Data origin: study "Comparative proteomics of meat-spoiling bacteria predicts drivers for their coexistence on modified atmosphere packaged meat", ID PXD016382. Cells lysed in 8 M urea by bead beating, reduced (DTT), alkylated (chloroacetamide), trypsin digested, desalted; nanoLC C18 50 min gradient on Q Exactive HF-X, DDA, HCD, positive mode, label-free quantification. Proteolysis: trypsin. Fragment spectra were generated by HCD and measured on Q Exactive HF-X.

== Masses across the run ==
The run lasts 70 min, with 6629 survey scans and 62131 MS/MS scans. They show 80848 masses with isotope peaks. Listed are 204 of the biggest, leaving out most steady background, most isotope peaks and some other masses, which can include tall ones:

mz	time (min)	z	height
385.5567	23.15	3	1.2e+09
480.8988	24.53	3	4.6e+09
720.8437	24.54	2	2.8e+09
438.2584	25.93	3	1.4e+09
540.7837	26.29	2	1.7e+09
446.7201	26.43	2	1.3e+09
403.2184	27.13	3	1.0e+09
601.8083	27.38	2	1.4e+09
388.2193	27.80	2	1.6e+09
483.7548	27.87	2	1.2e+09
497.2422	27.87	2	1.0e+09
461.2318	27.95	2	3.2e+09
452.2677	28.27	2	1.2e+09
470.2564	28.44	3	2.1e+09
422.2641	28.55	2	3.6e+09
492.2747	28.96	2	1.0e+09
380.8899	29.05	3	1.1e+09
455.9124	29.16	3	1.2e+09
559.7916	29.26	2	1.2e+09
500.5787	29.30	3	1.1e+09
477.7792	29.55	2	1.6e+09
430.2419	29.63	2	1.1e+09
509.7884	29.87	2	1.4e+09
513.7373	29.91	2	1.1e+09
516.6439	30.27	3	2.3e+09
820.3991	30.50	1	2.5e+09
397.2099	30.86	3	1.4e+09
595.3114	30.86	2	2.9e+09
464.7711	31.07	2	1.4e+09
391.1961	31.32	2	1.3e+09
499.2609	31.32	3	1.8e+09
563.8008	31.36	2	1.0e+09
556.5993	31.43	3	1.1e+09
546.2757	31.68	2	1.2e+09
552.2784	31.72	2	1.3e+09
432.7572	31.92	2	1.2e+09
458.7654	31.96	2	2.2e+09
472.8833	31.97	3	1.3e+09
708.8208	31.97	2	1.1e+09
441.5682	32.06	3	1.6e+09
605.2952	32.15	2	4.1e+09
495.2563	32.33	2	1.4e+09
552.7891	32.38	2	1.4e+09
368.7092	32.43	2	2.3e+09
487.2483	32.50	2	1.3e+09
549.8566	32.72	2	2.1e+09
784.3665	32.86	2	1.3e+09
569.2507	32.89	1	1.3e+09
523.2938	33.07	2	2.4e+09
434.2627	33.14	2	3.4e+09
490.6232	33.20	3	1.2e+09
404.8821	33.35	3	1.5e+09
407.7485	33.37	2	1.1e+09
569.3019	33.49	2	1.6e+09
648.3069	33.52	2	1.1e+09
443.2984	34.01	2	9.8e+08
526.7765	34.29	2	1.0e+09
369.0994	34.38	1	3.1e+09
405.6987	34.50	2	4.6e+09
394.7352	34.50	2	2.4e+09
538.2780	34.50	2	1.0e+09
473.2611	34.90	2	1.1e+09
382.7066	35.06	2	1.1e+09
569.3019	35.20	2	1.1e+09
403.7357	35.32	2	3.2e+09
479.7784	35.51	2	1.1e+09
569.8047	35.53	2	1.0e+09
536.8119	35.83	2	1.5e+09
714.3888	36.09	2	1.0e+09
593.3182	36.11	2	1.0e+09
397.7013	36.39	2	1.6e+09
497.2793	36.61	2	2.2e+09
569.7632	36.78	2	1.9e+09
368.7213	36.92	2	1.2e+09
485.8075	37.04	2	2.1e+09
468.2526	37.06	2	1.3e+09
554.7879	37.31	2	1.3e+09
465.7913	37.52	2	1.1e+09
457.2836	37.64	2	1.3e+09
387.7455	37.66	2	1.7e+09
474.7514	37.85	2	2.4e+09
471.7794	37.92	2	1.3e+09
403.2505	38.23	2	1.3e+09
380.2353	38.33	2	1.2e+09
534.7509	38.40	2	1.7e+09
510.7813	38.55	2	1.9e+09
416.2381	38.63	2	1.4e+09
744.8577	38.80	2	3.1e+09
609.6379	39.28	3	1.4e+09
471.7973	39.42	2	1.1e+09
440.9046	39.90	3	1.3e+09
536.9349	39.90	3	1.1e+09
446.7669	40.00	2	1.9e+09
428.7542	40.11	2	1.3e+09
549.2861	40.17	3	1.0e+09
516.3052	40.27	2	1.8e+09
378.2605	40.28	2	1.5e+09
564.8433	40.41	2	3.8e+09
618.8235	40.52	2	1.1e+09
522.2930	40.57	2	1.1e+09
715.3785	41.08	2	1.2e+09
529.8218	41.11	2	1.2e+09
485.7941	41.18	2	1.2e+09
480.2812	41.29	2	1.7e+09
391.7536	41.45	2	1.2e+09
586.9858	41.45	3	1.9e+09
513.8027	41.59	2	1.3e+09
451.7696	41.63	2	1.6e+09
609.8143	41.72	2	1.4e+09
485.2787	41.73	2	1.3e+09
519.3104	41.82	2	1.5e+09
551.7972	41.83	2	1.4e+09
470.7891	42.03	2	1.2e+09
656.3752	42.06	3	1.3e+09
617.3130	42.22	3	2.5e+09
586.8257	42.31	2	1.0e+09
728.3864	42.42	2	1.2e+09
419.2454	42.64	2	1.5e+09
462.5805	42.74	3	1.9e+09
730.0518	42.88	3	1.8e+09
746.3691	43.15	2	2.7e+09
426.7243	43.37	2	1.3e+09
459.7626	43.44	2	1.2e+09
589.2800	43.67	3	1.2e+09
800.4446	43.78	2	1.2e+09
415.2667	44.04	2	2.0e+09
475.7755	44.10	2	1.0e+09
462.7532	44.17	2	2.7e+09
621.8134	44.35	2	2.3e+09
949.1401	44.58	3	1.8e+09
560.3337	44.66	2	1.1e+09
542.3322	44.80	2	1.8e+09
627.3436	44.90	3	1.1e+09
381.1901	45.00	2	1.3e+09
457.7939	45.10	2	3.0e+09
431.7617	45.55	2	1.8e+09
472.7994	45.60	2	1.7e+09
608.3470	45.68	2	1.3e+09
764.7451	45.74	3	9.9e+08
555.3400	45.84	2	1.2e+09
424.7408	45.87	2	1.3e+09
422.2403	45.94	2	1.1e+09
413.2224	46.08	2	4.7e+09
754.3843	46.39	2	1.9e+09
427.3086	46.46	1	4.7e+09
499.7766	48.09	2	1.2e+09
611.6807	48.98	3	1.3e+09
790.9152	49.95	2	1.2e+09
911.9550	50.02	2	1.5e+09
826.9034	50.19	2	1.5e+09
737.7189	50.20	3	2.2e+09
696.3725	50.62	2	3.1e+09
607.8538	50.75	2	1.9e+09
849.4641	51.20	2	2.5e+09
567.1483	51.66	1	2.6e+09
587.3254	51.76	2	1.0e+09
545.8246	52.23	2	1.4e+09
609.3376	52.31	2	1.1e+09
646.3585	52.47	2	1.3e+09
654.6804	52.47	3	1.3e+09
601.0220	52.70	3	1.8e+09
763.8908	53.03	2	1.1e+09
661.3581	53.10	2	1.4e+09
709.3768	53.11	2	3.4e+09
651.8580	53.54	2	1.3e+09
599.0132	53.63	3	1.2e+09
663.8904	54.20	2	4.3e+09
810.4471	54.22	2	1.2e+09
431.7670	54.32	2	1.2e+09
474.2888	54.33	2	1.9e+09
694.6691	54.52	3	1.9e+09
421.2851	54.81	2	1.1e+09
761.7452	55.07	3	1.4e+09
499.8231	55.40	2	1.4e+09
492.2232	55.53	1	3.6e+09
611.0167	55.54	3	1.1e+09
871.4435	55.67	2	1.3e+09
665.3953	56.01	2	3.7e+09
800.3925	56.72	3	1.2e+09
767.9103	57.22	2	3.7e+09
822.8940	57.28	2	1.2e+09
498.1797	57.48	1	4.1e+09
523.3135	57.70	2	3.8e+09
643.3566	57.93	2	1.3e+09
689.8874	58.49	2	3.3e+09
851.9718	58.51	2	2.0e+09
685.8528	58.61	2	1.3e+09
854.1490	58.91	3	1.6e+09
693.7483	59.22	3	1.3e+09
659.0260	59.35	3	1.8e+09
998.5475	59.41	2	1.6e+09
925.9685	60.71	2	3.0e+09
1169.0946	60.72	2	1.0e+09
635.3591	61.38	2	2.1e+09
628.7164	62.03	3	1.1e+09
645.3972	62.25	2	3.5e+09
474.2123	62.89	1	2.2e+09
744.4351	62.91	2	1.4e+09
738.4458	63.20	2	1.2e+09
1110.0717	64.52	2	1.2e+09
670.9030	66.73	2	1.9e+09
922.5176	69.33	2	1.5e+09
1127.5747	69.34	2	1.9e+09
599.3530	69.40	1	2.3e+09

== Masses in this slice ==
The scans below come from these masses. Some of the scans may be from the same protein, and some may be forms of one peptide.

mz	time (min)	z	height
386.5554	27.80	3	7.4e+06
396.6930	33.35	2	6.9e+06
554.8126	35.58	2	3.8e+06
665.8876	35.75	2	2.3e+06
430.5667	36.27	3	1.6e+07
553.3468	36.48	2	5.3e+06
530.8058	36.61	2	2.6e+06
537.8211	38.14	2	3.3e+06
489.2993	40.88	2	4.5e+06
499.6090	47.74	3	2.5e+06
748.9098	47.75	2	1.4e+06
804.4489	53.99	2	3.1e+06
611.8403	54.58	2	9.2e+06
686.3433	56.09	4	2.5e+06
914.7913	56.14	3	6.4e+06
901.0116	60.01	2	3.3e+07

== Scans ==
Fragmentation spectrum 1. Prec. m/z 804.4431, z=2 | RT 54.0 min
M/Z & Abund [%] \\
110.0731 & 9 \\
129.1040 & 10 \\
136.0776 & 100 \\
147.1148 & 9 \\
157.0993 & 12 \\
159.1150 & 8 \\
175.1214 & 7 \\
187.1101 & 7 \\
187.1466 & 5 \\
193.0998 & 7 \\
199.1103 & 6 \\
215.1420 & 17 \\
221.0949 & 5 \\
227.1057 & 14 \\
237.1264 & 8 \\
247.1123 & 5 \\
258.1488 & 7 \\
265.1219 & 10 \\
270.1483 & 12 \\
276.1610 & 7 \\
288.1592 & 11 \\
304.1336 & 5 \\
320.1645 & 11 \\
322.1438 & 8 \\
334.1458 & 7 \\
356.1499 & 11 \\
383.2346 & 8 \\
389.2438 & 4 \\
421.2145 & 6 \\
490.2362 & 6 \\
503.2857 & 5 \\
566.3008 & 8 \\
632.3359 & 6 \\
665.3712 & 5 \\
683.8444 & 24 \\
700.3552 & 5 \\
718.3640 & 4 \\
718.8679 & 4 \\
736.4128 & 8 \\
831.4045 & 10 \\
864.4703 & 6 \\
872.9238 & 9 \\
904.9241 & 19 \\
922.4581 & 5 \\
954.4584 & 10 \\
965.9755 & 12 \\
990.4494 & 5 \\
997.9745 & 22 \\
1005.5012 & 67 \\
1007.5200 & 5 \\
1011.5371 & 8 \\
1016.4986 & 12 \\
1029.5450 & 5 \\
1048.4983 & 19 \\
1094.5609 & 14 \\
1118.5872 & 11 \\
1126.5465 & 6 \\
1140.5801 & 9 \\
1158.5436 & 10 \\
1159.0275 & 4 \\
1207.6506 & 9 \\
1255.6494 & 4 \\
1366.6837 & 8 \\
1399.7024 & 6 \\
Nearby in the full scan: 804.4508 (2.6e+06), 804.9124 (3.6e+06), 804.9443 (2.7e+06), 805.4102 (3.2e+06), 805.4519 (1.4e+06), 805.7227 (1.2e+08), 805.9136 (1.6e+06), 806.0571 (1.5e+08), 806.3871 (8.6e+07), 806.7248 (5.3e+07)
Sequences that fit:
#1 SVTIISDQYELIAR - 90%
From: YitT family protein (RAK27_06710, A0AAW9K1I8)
Peak labels: 136.0776 Imm-Y, 1094.5609 y9, 270.1483 b3-H2O, 288.1592 b3, 1207.6506 y10, 383.2346 b4-H2O, 159.1150 a2, 187.1101 b2, 175.1214 y1, 1007.5200 b9
Probable second peptide in the scan: EIPEEFQAVYLDR (2+, m/z 804.91): 566.3008 y4, 665.3712 y5, 736.4128 y6, 864.4703 y7, 1011.5371 y8, 1140.5801 y9, 1366.6837 y11

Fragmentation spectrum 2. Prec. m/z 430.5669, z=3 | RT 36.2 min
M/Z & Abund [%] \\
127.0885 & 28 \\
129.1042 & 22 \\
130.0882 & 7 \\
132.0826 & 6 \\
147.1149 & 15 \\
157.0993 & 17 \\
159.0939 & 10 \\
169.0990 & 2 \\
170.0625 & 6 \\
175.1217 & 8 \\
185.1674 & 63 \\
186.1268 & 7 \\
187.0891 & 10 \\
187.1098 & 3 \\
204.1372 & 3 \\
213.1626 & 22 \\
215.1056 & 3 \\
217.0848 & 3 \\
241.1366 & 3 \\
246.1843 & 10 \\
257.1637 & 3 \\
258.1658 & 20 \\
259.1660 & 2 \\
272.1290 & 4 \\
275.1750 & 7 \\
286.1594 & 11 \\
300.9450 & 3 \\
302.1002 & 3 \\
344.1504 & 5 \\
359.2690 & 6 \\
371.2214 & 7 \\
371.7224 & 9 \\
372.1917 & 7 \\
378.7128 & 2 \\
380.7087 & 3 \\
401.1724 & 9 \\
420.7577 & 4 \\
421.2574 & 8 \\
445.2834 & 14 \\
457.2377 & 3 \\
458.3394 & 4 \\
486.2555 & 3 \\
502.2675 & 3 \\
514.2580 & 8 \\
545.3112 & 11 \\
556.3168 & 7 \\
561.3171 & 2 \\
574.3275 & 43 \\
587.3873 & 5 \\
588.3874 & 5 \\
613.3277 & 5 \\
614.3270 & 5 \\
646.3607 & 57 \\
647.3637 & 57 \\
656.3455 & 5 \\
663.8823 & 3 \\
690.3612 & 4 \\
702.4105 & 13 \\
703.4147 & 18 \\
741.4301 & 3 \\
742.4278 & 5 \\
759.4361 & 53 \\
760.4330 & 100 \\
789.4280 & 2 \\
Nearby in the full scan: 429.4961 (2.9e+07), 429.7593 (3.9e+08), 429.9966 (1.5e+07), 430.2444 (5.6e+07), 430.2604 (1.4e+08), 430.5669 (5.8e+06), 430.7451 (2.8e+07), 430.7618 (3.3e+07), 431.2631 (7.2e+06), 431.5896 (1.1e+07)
Sequences that fit: unidentified

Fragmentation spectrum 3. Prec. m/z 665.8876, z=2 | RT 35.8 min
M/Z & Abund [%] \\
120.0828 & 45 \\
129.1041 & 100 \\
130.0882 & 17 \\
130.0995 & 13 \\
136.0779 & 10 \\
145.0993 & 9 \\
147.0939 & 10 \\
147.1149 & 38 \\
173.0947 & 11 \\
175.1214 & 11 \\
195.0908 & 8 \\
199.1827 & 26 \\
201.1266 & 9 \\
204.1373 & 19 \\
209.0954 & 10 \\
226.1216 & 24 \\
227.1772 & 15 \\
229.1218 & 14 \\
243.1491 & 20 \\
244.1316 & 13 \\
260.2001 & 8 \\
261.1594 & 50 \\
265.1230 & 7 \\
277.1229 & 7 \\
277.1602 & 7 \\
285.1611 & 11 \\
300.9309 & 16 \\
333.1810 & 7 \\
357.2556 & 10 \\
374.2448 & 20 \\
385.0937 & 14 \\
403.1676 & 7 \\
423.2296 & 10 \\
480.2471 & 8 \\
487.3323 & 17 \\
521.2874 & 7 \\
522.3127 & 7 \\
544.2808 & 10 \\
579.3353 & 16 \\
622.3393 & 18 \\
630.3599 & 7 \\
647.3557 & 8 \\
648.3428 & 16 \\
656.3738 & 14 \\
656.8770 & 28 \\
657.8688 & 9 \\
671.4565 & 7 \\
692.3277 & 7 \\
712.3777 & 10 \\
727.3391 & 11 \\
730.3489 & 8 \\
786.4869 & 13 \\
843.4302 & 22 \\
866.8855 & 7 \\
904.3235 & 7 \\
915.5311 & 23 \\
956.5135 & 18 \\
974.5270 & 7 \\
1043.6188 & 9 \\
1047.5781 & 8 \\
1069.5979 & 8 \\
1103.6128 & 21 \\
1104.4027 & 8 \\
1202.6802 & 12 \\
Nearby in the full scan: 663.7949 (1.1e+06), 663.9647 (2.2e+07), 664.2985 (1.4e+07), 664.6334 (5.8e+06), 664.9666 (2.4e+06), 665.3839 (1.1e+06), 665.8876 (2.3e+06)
Sequences that fit:
#1 ATNKEDAILLNK at M+1 - 90%
From: GNAT family N-acetyltransferase (RAK27_03640, A0AAW9K2R7)
Peak labels: 129.1041 y1-H2O, 261.1594 y2, 147.1149 y1, 656.8770 precursor-NH3(2+), 915.5311 y8, 843.4302 b8, 374.2448 y3, 243.1491 y2-H2O, 956.5135 b9, 487.3323 y4, 130.0882 y1-NH3, 579.3353 y10(2+), 656.3738 precursor-H2O(2+), 244.1316 y2-NH3, 786.4869 y7, 173.0947 b2, 544.2808 b5, 1043.6188 y9, 145.0993 a2, 730.3489 b7, 1069.5979 b10, 522.3127 y9(2+), 671.4565 y6

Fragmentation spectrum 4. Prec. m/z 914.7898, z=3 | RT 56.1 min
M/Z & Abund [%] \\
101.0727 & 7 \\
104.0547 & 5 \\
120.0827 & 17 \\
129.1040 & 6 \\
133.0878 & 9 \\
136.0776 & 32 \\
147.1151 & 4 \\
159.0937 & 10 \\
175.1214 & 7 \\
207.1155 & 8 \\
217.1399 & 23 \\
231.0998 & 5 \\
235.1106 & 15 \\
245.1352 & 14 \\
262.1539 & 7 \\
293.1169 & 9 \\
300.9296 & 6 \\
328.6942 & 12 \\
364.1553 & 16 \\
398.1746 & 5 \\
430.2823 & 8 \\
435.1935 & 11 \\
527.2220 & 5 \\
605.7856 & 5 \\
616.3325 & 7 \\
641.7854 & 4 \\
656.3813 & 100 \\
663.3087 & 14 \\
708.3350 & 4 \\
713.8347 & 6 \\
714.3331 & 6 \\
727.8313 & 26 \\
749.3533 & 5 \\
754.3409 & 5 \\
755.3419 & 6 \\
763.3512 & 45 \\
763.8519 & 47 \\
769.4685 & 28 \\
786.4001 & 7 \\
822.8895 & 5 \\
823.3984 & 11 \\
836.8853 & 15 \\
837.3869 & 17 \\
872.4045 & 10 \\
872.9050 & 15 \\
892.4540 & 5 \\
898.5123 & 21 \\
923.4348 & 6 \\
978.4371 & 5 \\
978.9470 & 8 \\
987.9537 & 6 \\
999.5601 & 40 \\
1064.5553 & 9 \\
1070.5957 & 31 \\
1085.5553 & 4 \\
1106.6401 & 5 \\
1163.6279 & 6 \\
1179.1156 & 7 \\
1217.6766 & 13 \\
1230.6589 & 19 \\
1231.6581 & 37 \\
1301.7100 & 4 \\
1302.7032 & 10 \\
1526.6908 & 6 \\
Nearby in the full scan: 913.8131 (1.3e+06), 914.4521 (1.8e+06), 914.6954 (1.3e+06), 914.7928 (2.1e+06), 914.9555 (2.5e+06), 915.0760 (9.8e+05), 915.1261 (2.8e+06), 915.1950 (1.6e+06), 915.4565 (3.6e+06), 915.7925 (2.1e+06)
Sequences that fit:
#1 MLFDTHTHLNDEAFATEIPEAIAR - 99%
From: TatD family hydrolase (RAK27_11520, A0AAW9K7R4)
Peak labels: 656.3813 y6, 763.8519 b13(2+)+i, 763.3512 b13(2+), 999.5601 y9, 1070.5957 y10, 769.4685 y7, 727.8313 b12(2+), 217.1399 a2, 898.5123 y8, 837.3869 b14(2+)+i, 120.0827 Imm-F, 364.1553 int FDT, 872.9050 b15(2+)+i, 836.8853 b14(2+), 663.3087 b11(2+), 245.1352 b2, 1217.6766 y11, 328.6942 y6(2+), 872.4045 b15(2+), 430.2823 y4, 978.9470 b17-NH3(2+), 175.1214 y1, 231.0998 int TE, 978.4371 b17-H2O(2+), 104.0547 Imm-M, 754.3409 b13-H2O(2+)
Probable second peptide in the scan: YAYEAPQLALMDSDLK (2+, m/z 914.46): 147.1151 y1, 235.1106 b2, 398.1746 b3, 527.2220 b4, 708.3350 y6, 892.4540 y8, 1230.6589 y11

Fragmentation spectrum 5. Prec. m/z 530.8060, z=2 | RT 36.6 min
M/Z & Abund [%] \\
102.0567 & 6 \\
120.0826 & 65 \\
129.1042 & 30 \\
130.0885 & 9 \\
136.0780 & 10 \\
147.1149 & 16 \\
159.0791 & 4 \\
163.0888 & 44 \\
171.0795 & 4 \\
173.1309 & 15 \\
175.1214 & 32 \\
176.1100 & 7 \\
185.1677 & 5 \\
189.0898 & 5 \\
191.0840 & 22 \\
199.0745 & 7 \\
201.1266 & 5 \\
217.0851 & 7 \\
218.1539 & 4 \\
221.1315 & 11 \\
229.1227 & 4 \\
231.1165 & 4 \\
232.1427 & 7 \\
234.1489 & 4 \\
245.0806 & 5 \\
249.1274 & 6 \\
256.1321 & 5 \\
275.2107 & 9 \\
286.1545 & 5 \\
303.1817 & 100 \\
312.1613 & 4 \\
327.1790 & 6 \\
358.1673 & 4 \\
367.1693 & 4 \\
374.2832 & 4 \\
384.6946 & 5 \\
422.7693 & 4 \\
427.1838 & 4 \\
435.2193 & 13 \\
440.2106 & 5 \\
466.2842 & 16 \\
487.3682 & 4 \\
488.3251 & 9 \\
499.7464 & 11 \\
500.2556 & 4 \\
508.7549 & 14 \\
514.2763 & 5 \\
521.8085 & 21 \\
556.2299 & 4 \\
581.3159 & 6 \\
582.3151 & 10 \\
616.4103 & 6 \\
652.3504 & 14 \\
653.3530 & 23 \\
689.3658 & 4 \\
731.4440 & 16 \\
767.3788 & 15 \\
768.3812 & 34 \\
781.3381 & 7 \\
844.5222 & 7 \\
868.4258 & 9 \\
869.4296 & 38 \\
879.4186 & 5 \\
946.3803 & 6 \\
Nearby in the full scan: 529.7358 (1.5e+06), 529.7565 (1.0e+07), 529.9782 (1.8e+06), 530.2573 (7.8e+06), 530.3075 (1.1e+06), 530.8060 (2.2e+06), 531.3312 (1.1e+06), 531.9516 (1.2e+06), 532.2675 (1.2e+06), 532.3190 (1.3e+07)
Sequences that fit:
#1 ESIDEIVKK - 99%
From: P-type Ca(2+) transporter (RAK27_07085, A0AAW9K1W7)
Peak labels: 768.3812 b7-H2O, 129.1042 y1-H2O, 521.8085 precursor-H2O(2+), 147.1149 y1, 466.2842 y8(2+), 731.4440 y6, 130.0885 y1-NH3, 275.2107 y2, 217.0851 b2, 844.5222 y7, 199.0745 b2-H2O, 616.4103 y5, 102.0567 a1, 189.0898 a2, 487.3682 y4, 427.1838 b4-H2O, 556.2299 b5-H2O, 374.2832 y3, 312.1613 b3-H2O, 422.7693 y7(2+)

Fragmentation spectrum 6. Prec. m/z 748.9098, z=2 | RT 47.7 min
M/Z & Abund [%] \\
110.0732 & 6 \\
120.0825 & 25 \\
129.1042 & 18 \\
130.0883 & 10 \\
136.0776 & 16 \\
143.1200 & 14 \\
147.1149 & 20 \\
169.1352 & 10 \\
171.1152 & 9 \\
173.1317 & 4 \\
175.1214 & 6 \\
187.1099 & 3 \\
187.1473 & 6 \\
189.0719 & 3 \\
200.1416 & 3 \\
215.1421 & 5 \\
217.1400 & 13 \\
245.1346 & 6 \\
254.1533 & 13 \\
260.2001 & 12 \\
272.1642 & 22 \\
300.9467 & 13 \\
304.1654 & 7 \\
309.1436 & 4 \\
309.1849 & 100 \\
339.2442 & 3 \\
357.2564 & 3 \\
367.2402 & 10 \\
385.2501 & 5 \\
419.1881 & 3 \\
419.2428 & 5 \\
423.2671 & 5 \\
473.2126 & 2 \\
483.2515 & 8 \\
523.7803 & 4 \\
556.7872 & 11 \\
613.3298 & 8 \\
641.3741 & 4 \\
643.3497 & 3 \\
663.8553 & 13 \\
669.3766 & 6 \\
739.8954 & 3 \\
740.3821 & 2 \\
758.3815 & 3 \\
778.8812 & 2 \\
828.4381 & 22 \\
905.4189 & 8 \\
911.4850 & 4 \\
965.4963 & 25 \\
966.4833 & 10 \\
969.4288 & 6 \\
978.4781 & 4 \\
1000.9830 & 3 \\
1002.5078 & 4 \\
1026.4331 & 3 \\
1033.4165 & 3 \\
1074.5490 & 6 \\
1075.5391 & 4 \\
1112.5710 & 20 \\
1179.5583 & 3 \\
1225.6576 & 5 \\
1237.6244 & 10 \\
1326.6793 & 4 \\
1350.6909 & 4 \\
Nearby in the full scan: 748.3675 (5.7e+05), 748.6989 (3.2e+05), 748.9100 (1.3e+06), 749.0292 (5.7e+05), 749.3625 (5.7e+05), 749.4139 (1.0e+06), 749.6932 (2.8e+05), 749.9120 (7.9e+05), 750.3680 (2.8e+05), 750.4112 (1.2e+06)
Sequences that fit:
#1 GITIFHGQGYYLK - 99%
From: YitT family protein (RAK27_06710, A0AAW9K1I8)
Peak labels: 120.0825 Imm-F, 965.4963 y8, 272.1642 b3, 828.4381 y7, 147.1149 y1, 1112.5710 y9, 129.1042 y1-H2O, 136.0776 Imm-Y, 143.1200 a2, 663.8553 y11(2+), 254.1533 b3-H2O, 260.2001 y2, 556.7872 y9(2+), 367.2402 b4-H2O, 130.0883 y1-NH3, 1237.6244 b11, 171.1152 b2, 613.3298 y10(2+), 483.2515 y8(2+), 187.1473 int IT-CO, 669.3766 b6, 110.0732 Imm-H, 1074.5490 b10, 423.2671 y3, 215.1421 int IT, 1225.6576 y10, 385.2501 b4, 1350.6909 b12, 911.4850 b9, 357.2564 a4, 643.3497 y5

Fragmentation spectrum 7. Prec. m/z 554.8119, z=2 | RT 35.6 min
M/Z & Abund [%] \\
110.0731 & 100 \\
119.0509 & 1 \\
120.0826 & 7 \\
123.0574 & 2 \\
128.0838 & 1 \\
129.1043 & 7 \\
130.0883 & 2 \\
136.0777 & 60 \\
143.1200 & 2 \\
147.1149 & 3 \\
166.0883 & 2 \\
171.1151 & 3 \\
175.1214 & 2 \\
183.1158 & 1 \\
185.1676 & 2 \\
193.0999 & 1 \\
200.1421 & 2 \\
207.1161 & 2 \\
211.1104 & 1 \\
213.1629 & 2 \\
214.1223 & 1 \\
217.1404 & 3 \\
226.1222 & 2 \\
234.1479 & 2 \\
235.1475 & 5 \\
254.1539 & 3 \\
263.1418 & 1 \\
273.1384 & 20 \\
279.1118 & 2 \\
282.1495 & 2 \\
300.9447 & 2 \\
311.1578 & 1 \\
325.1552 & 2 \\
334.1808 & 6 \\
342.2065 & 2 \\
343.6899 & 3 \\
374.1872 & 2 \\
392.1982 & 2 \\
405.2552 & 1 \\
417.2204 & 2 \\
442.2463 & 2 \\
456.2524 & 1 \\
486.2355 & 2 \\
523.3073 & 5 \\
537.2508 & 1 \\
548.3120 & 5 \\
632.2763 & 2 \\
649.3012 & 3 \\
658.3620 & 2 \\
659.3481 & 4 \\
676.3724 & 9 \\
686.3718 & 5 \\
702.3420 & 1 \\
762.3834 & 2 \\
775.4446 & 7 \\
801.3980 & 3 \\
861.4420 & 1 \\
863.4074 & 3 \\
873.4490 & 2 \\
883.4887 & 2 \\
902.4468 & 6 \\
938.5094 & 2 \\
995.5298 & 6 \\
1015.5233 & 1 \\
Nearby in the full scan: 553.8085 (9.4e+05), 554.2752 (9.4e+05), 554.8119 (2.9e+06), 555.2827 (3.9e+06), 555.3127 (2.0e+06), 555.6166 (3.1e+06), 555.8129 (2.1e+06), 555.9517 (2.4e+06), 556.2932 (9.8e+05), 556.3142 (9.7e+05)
Sequences that fit:
#1 LGYVQSNISK - 99%
From: LysR family transcriptional regulator (RAK27_02145, A0AAW9JPR2)
Peak labels: 136.0777 Imm-Y, 676.3724 y6, 129.1043 y1-H2O, 775.4446 y7, 334.1808 b3, 995.5298 y9, 548.3120 y5, 659.3481 y6-NH3, 147.1149 y1, 171.1151 b2, 234.1479 y2, 938.5094 y8, 658.3620 y6-H2O, 762.3834 b7, 143.1200 a2, 130.0883 y1-NH3
Probable second peptide in the scan: DKQNYLTDYGYRK (3+, m/z 555.28): 486.2355 b4, 523.3073 y4, 649.3012 b5, 686.3718 y5, 801.3980 y6, 902.4468 y7

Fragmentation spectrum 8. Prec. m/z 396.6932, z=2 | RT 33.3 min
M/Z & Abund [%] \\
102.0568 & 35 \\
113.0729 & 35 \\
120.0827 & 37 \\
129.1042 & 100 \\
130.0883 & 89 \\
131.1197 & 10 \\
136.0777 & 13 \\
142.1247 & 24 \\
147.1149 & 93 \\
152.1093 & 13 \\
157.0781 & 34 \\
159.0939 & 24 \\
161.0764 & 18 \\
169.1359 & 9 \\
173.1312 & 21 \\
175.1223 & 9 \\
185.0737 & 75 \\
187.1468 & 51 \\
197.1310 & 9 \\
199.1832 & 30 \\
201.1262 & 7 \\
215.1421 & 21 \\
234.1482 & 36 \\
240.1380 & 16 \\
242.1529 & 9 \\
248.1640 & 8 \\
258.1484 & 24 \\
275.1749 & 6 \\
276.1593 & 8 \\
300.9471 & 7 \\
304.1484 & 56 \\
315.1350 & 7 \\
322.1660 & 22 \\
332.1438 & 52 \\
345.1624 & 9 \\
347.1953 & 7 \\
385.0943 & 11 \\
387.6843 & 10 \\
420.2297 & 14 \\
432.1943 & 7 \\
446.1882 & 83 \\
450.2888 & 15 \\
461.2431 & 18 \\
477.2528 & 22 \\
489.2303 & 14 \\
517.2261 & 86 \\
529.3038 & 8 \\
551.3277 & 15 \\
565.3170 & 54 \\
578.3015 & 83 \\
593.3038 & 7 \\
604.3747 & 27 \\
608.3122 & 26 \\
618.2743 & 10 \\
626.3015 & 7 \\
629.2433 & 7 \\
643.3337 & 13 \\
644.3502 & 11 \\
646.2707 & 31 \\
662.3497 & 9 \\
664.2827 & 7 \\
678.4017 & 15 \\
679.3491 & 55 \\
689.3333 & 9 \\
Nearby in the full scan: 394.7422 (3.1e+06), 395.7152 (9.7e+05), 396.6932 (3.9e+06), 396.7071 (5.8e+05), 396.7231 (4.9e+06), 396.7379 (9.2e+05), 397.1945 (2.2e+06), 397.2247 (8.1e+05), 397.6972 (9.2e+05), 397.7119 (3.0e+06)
Sequences that fit:
#1 TTENAEK - 60%
#2 TETEGQK - 20%
#3 something unlisted - 20%
From: TatD family hydrolase (RAK27_11520, A0AAW9K7R4), if the peptide is right
Peak labels for the leading candidate: 129.1042 y1-H2O, 147.1149 y1, 130.0883 y1-NH3, 517.2261 b5, 446.1882 b4, 304.1484 a3, 332.1438 b3, 102.0568 Imm-E, 646.2707 b6, 258.1484 y2-H2O, 461.2431 y4, 489.2303 a5, 618.2743 a6, 387.6843 precursor-H2O(2+), 276.1593 y2, 347.1953 y3, 629.2433 b6-NH3

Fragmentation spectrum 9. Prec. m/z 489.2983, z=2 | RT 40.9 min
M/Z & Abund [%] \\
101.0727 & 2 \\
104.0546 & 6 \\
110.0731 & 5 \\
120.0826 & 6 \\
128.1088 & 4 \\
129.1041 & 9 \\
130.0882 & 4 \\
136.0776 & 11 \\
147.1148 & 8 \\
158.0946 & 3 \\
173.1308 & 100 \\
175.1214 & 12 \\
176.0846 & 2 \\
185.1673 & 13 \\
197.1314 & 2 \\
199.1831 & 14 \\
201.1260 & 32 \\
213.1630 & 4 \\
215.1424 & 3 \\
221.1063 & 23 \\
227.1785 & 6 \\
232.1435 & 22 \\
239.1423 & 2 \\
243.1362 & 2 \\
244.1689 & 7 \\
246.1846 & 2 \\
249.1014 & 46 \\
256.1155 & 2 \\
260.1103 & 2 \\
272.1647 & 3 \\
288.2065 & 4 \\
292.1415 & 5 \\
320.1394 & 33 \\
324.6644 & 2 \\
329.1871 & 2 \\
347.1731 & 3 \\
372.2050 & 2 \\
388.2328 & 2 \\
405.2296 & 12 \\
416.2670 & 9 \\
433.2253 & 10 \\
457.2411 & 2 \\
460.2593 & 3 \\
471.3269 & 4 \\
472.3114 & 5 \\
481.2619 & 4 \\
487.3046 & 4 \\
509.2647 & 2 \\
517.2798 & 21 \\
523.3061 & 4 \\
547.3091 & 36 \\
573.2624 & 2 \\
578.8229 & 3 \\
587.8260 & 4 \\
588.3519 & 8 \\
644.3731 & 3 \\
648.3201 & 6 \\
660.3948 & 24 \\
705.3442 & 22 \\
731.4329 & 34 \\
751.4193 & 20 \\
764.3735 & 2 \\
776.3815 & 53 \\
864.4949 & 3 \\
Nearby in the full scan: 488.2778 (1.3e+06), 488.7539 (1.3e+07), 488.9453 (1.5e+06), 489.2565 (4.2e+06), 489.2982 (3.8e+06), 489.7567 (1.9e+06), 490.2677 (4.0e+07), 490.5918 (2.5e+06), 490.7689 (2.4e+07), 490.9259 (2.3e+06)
Sequences that fit:
#1 ILYTVVNR - 90%
From: YitT family protein (RAK27_06710, A0AAW9K1I8)
Peak labels: 751.4193 y6, 199.1831 a2, 175.1214 y1, 136.0776 Imm-Y, 588.3519 y5, 227.1785 b2, 487.3046 y4, 864.4949 y7, 158.0946 y1-NH3, 388.2328 y3

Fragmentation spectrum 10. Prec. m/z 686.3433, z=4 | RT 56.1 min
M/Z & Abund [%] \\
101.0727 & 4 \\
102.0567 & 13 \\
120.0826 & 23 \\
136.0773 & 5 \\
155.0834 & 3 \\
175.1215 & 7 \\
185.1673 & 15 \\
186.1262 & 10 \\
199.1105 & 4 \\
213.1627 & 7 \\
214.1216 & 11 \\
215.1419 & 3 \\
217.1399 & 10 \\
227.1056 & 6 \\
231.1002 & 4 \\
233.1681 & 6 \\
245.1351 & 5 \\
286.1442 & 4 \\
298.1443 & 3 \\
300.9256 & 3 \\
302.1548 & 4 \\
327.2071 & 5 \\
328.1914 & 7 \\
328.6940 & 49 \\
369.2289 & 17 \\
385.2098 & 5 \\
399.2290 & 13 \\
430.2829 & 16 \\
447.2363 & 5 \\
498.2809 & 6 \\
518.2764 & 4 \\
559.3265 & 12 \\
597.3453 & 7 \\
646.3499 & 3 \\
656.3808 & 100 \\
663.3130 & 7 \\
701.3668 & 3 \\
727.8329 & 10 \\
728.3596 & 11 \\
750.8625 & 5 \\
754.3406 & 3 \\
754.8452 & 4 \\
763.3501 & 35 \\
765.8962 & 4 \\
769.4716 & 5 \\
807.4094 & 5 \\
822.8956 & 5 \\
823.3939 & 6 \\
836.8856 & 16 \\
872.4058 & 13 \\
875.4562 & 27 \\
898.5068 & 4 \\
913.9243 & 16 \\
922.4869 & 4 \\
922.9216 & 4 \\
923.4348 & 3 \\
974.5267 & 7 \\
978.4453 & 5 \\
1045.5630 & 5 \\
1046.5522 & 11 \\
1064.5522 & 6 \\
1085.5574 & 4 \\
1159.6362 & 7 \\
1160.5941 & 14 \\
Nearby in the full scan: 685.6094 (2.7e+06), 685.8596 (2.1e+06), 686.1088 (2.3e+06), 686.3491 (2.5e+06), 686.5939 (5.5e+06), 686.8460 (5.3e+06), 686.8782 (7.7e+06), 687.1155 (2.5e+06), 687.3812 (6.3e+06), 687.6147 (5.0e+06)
Same neutral mass as scan 4, at another charge and at about the same time. Shared peaks include that scan's b14(2+), b15(2+), y1, y4, y6, y6(2+), y7 and y8.
Sequences that fit:
#1 MLFDTHTHLNDEAFATEIPEAIAR - 99%
From: TatD family hydrolase (RAK27_11520, A0AAW9K7R4)
Peak labels: 656.3808 y6, 328.6940 y6(2+), 763.3501 b13(2+), 120.0826 Imm-F, 913.9243 b16-H2O(2+), 430.2829 y4, 836.8856 b14(2+), 872.4058 b15(2+), 102.0567 Imm-E, 559.3265 y5, 727.8329 b12(2+), 217.1399 a2, 175.1215 y1, 663.3130 b11(2+), 227.1056 int PE, 769.4716 y7, 245.1351 b2, 978.4453 b17-H2O(2+), 231.1002 int TE, 199.1105 int PE-CO, 754.8452 b13-H2O(2+)+i, 898.5068 y8, 922.9216 b16(2+), 298.1443 int PEA, 754.3406 b13-H2O(2+)
Probable second peptide in the scan: VIDAVFMVEPPR (2+, m/z 686.88): 213.1627 b2, 328.1914 b3, 369.2289 y3, 399.2290 b4, 597.3453 y5, 875.4562 y7, 974.5267 y8, 1045.5630 y9, 1160.5941 y10

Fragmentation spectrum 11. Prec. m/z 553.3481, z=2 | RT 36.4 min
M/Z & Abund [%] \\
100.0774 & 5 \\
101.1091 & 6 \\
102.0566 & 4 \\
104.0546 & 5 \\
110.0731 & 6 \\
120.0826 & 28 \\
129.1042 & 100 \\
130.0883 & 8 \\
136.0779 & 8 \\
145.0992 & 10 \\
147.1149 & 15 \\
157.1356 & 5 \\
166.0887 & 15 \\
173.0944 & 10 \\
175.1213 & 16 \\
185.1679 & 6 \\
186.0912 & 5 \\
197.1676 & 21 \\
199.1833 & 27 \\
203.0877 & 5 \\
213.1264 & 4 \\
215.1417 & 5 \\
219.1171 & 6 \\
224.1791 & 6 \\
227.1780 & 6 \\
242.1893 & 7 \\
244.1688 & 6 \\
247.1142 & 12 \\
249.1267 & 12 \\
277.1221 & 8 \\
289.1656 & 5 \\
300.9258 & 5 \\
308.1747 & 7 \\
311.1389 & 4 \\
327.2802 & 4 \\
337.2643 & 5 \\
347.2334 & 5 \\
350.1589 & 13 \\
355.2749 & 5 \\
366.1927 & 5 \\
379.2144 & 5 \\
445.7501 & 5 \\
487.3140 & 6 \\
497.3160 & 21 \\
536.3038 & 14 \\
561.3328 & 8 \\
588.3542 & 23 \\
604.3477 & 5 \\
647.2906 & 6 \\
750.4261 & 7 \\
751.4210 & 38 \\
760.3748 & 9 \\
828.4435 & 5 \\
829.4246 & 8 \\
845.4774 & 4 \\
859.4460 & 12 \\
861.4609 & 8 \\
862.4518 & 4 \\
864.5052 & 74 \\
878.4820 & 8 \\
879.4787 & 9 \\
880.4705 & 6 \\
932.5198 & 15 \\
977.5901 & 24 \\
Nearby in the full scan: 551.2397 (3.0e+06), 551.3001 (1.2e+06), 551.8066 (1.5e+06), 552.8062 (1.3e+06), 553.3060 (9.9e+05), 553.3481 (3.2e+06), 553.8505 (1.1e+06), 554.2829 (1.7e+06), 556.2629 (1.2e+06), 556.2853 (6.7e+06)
Against scan 9, this peptide measures about 128.10 Da heavier. The peaks in common include scan 9's y1, y5, y6 and y7. Moved by the same mass: that scan's b2 to 355.2749 (b3 here).
Sequences that fit:
#1 KILYTVVNR - 99%
From: YitT family protein (RAK27_06710, A0AAW9K1I8)
Peak labels: 864.5052 y7, 751.4210 y6, 977.5901 y8, 588.3542 y5, 175.1213 y1, 136.0779 Imm-Y, 242.1893 b2, 101.1091 a1, 224.1791 b2-H2O, 355.2749 b3, 289.1656 y2, 337.2643 b3-H2O, 327.2802 a3

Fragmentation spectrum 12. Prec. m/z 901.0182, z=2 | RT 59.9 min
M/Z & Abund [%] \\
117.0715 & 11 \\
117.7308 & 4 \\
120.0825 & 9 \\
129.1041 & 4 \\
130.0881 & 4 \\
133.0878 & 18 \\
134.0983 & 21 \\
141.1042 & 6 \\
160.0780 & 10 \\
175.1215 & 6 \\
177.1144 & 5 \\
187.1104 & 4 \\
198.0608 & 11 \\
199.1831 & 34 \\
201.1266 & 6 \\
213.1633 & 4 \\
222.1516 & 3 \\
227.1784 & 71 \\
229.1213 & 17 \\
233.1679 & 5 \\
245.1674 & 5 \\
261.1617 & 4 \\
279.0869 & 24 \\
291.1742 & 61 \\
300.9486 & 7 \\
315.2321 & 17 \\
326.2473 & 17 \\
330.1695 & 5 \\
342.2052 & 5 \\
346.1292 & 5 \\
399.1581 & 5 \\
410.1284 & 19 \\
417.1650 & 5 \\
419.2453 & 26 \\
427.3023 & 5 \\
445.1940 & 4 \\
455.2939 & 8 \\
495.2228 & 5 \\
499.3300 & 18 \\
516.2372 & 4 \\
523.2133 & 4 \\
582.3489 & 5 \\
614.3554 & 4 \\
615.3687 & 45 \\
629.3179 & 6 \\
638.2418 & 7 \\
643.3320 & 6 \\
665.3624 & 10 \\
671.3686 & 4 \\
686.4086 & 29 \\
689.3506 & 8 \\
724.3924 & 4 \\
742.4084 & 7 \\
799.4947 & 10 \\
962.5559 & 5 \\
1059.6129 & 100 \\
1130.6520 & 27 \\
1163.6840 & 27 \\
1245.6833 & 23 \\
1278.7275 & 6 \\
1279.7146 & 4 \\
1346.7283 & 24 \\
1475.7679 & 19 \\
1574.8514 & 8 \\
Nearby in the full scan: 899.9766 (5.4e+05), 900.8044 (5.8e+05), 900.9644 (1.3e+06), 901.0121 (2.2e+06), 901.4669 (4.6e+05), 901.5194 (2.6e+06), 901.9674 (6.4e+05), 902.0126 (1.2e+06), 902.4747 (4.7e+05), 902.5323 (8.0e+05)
Sequences that fit:
#1 LLVETDAPYLAPVPFR - 90%
From: TatD family hydrolase (RAK27_11520, A0AAW9K7R4)
Peak labels: 1059.6129 y9, 227.1784 b2, 615.3687 y5, 199.1831 a2, 686.4086 y6, 1130.6520 y10, 419.2453 y3, 1346.7283 y12, 1245.6833 y11, 1475.7679 y13, 229.1213 int VE, 326.2473 b3, 799.4947 y7, 120.0825 Imm-F, 1574.8514 y14, 455.2939 b4, 742.4084 b7, 175.1215 y1, 201.1266 int VE-CO, 346.1292 int ETD, 417.1650 int ETDA, 330.1695 int VET, 342.2052 int LVE, 962.5559 y8, 213.1633 int LV, 671.3686 b6, 724.3924 b7-H2O
Probable second peptide in the scan: M[Oxidation]MMIDPPEILDPAIAK (2+, m/z 900.96): 279.0869 b2, 410.1284 b3, 499.3300 y5, 523.2133 b4, 614.3554 y6, 638.2418 b5, 1163.6840 y11

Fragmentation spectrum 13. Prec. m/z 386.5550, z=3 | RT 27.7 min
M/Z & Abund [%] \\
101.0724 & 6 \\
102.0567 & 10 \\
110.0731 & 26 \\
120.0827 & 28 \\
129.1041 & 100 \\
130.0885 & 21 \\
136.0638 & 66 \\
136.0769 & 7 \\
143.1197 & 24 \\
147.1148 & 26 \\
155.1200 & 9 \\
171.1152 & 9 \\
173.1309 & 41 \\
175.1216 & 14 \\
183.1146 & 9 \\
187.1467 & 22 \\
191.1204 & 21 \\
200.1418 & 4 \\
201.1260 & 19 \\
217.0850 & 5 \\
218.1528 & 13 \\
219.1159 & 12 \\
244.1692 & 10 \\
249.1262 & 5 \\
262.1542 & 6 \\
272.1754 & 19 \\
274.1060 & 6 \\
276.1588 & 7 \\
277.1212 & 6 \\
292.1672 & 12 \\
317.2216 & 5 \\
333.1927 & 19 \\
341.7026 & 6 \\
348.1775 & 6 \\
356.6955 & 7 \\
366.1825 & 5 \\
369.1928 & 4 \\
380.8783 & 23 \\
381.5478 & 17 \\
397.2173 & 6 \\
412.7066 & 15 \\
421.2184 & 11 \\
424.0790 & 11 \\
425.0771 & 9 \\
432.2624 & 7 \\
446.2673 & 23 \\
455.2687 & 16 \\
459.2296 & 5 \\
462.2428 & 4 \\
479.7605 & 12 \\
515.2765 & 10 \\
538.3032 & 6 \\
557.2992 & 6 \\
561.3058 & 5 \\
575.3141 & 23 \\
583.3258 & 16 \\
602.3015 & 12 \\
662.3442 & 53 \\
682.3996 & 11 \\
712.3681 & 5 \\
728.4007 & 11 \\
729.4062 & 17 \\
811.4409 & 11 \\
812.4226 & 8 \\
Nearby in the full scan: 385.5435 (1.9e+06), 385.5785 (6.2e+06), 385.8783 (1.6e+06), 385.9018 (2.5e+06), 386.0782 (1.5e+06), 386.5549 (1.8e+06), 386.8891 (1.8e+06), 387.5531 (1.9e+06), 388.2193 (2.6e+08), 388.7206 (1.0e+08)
Sequences that fit:
#1 KAFEVHEVAK - 99%
From: TatD family hydrolase (RAK27_11520, A0AAW9K7R4)
Peak labels: 129.1041 y1-H2O, 120.0827 Imm-F, 110.0731 Imm-H, 147.1148 y1, 380.8783 precursor-NH3(3+), 446.2673 y4, 130.0885 y1-NH3, 333.1927 y6-NH3(2+), 201.1260 y2-NH3, 583.3258 y5, 412.7066 b7-NH3(2+), 218.1528 y2, 479.7605 y8(2+), 292.1672 y5(2+), 421.2184 b7(2+), 811.4409 y7, 682.3996 y6, 515.2765 y9(2+), 102.0567 Imm-E, 183.1146 b2-NH3, 356.6955 b6(2+), 341.7026 y6(2+), 397.2173 y7-H2O(2+), 366.1825 int EVH, 317.2216 y3, 459.2296 b4-NH3, 200.1418 b2, 462.2428 b8-NH3(2+)

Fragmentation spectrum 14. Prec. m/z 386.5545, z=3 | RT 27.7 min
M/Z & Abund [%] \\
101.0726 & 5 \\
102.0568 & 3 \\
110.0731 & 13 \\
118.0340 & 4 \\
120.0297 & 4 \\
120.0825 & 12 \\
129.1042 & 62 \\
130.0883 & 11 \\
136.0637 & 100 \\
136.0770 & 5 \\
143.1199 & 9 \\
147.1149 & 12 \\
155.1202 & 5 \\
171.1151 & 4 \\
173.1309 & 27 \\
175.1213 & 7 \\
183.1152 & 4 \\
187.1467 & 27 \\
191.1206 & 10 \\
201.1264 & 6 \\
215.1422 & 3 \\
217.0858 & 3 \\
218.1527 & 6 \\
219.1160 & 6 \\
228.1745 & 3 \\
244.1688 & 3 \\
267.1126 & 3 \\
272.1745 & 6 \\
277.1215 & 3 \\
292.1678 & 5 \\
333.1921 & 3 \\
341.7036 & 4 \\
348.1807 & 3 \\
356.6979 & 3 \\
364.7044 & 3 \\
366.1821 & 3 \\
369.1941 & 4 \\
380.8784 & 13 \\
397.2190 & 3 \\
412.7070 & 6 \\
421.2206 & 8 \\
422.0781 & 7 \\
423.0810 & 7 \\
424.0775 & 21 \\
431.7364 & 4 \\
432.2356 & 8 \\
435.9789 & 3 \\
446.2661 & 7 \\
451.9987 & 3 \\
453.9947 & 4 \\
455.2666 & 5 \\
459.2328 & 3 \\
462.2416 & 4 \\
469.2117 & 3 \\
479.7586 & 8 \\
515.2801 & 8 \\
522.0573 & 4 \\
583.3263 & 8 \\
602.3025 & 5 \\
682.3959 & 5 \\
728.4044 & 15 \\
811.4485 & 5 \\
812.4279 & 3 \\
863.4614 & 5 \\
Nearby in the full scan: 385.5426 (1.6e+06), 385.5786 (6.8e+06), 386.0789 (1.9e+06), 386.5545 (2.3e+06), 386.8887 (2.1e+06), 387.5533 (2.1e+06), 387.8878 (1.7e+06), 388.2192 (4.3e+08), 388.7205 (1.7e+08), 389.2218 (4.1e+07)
Same precursor as scan 13 and at about the same time. Shared peaks include scan 13's y4, y5, y5(2+), y6, y6(2+), y7, y8(2+) and y9(2+).
Sequences that fit:
#1 KAFEVHEVAK - 99%
From: TatD family hydrolase (RAK27_11520, A0AAW9K7R4)
Peak labels: 129.1042 y1-H2O, 110.0731 Imm-H, 380.8784 precursor-NH3(3+), 147.1149 y1, 120.0825 Imm-F, 130.0883 y1-NH3, 421.2206 b7(2+), 583.3263 y5, 515.2801 y9(2+), 479.7586 y8(2+), 446.2661 y4, 412.7070 b7-NH3(2+), 218.1527 y2, 201.1264 y2-NH3, 682.3959 y6, 811.4485 y7, 292.1678 y5(2+), 341.7036 y6(2+), 462.2416 b8-NH3(2+), 183.1152 b2-NH3, 102.0568 Imm-E, 366.1821 int EVH, 348.1807 b6-NH3(2+), 356.6979 b6(2+), 333.1921 y6-NH3(2+), 459.2328 b4-NH3, 397.2190 y7-H2O(2+)

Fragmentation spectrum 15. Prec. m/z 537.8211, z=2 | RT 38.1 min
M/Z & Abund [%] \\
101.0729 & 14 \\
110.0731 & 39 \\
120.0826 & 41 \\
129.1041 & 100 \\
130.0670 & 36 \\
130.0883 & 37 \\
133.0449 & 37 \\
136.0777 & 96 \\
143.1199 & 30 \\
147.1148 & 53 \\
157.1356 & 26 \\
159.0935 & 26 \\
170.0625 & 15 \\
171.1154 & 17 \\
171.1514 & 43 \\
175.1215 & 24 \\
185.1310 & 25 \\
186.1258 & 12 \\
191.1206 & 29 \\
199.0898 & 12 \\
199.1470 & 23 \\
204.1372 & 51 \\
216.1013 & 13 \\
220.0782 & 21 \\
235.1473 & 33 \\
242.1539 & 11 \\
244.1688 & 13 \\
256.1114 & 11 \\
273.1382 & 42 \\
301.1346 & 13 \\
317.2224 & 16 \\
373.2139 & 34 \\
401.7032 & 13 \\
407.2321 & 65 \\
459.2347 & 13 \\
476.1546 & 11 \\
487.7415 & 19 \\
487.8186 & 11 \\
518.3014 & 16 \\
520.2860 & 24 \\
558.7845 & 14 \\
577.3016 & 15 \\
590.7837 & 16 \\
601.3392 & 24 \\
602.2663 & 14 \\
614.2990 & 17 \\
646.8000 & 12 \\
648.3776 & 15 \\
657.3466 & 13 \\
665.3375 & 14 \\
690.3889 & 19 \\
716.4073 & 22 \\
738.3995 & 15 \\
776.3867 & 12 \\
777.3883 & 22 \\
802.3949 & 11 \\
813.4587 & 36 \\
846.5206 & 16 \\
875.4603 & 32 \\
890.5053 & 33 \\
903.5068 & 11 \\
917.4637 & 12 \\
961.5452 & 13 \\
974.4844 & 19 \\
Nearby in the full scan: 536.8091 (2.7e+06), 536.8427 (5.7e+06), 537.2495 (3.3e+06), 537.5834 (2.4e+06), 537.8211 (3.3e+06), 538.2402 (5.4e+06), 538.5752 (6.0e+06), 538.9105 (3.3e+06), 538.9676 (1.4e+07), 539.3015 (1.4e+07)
Sequences that fit:
#1 IASLINNTTK - 80%
#2 something unlisted - 20%
From: P-type Ca(2+) transporter (RAK27_07085, A0AAW9K1W7), if the peptide is right
Peak labels: 129.1041 y1-H2O, 147.1148 y1, 130.0883 y1-NH3, 890.5053 y8, 157.1356 a2, 185.1310 b2, 690.3889 y6, 577.3016 y5, 244.1688 a3, 961.5452 y9

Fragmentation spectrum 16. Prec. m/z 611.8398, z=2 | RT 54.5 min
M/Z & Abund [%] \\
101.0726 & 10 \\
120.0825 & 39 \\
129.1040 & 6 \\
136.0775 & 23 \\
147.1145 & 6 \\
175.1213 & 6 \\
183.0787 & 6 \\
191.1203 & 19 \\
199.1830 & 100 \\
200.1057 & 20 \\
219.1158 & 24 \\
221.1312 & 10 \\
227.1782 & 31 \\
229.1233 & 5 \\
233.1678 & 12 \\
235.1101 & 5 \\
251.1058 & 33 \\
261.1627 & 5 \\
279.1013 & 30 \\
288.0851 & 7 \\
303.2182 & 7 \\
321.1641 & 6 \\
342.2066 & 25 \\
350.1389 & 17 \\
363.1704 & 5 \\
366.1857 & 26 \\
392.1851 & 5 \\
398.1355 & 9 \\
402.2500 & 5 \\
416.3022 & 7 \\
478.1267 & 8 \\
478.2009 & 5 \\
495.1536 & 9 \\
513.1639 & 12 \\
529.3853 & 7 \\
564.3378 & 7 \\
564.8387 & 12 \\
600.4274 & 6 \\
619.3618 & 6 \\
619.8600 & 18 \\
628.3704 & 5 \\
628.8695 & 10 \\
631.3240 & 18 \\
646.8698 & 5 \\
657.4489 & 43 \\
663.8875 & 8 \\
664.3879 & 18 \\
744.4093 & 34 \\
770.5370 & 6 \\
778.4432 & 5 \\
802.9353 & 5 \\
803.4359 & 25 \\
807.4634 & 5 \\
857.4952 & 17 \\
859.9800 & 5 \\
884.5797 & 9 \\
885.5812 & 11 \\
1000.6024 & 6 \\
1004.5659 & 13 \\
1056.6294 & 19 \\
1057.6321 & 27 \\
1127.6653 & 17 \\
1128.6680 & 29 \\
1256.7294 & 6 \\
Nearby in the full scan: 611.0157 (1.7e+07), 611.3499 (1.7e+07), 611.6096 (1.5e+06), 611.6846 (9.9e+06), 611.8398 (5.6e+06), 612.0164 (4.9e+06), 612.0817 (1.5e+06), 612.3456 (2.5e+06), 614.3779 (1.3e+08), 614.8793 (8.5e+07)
Sequences that fit:
#1 AFFIINDVQR - 99%
From: YitT family protein (RAK27_06710, A0AAW9K1I8)
Peak labels: 120.0825 Imm-F, 744.4093 y6, 366.1857 b3, 219.1158 b2, 191.1203 a2, 631.3240 y5, 857.4952 y7, 1004.5659 y8, 101.0726 Imm-Q, 175.1213 y1, 402.2500 y3

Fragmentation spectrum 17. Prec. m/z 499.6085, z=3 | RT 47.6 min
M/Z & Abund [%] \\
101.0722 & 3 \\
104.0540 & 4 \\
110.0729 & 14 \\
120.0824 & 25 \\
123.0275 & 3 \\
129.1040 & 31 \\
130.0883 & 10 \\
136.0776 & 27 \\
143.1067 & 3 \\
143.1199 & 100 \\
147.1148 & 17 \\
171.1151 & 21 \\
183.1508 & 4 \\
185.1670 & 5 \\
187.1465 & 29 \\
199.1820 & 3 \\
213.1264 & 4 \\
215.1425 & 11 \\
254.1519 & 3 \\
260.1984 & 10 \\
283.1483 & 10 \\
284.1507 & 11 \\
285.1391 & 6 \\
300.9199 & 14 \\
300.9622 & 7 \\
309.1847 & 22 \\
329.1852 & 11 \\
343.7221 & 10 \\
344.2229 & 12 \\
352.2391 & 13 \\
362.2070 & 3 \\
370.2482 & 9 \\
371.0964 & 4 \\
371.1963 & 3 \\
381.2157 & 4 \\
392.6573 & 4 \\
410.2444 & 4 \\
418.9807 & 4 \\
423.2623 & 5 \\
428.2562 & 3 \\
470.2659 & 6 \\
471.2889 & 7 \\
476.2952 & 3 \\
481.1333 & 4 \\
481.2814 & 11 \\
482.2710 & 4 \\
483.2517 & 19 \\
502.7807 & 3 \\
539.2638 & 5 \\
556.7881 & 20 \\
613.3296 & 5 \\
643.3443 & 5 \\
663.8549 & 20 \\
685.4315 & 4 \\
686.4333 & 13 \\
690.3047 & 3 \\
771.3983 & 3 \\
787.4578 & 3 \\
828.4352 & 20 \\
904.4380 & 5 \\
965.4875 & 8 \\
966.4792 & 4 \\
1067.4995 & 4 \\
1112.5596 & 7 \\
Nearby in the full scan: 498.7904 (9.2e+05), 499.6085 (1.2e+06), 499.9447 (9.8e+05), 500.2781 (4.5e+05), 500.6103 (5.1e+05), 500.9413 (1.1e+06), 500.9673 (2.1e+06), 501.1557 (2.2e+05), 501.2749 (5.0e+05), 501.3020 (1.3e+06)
Same neutral mass as scan 6, at another charge and at about the same time. The peaks in common include scan 6's y5, y7, y8, y8(2+), y9, y9(2+), y10(2+) and y11(2+).
Sequences that fit:
#1 GITIFHGQGYYLK - 99%
From: YitT family protein (RAK27_06710, A0AAW9K1I8)
Peak labels: 143.1199 a2, 129.1040 y1-H2O, 187.1465 int IT-CO, 136.0776 Imm-Y, 120.0824 Imm-F, 171.1151 b2, 556.7881 y9(2+), 663.8549 y11(2+), 828.4352 y7, 483.2517 y8(2+), 147.1148 y1, 110.0729 Imm-H, 215.1425 int IT, 130.0883 y1-NH3, 260.1984 y2, 965.4875 y8, 1112.5596 y9, 285.1391 int FH, 643.3443 y5, 613.3296 y10(2+), 423.2623 y3, 101.0722 Imm-Q, 254.1519 b3-H2O

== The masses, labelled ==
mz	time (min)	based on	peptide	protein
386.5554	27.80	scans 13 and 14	KAFEVHEVAK	TatD family hydrolase (A0AAW9K7R4)
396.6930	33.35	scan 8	TTENAEK (uncertain)	TatD family hydrolase (A0AAW9K7R4), if the peptide is right
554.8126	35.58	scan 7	LGYVQSNISK	LysR family transcriptional regulator (A0AAW9JPR2)
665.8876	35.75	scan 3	ATNKEDAILLNK at M+1	GNAT family N-acetyltransferase (A0AAW9K2R7)
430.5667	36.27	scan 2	unknown	-
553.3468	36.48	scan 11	KILYTVVNR	YitT family protein (A0AAW9K1I8)
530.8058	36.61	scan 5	ESIDEIVKK	P-type Ca(2+) transporter (A0AAW9K1W7)
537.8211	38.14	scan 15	IASLINNTTK (uncertain)	P-type Ca(2+) transporter (A0AAW9K1W7), if the peptide is right
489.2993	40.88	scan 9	ILYTVVNR	YitT family protein (A0AAW9K1I8)
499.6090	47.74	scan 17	GITIFHGQGYYLK	YitT family protein (A0AAW9K1I8)
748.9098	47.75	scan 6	GITIFHGQGYYLK	YitT family protein (A0AAW9K1I8)
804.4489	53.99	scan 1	SVTIISDQYELIAR	YitT family protein (A0AAW9K1I8)
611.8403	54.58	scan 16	AFFIINDVQR	YitT family protein (A0AAW9K1I8)
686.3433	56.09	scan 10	MLFDTHTHLNDEAFATEIPEAIAR	TatD family hydrolase (A0AAW9K7R4)
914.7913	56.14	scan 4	MLFDTHTHLNDEAFATEIPEAIAR	TatD family hydrolase (A0AAW9K7R4)
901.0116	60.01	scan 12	LLVETDAPYLAPVPFR	TatD family hydrolase (A0AAW9K7R4)

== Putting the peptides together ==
- Scans 1, 6, 9, 11, 16 and 17: 5 peptides of YitT family protein (RAK27_06710, A0AAW9K1I8). These scans cover residues 196-209, 218-230, 234-242 and 259-268 of its 281 residues.
- Scans 4, 10, 12, 13 and 14: 3 peptides of TatD family hydrolase (RAK27_11520, A0AAW9K7R4). These scans cover residues 1-24, 182-191 and 198-213 of its 255 residues. Scan 8 may belong here too.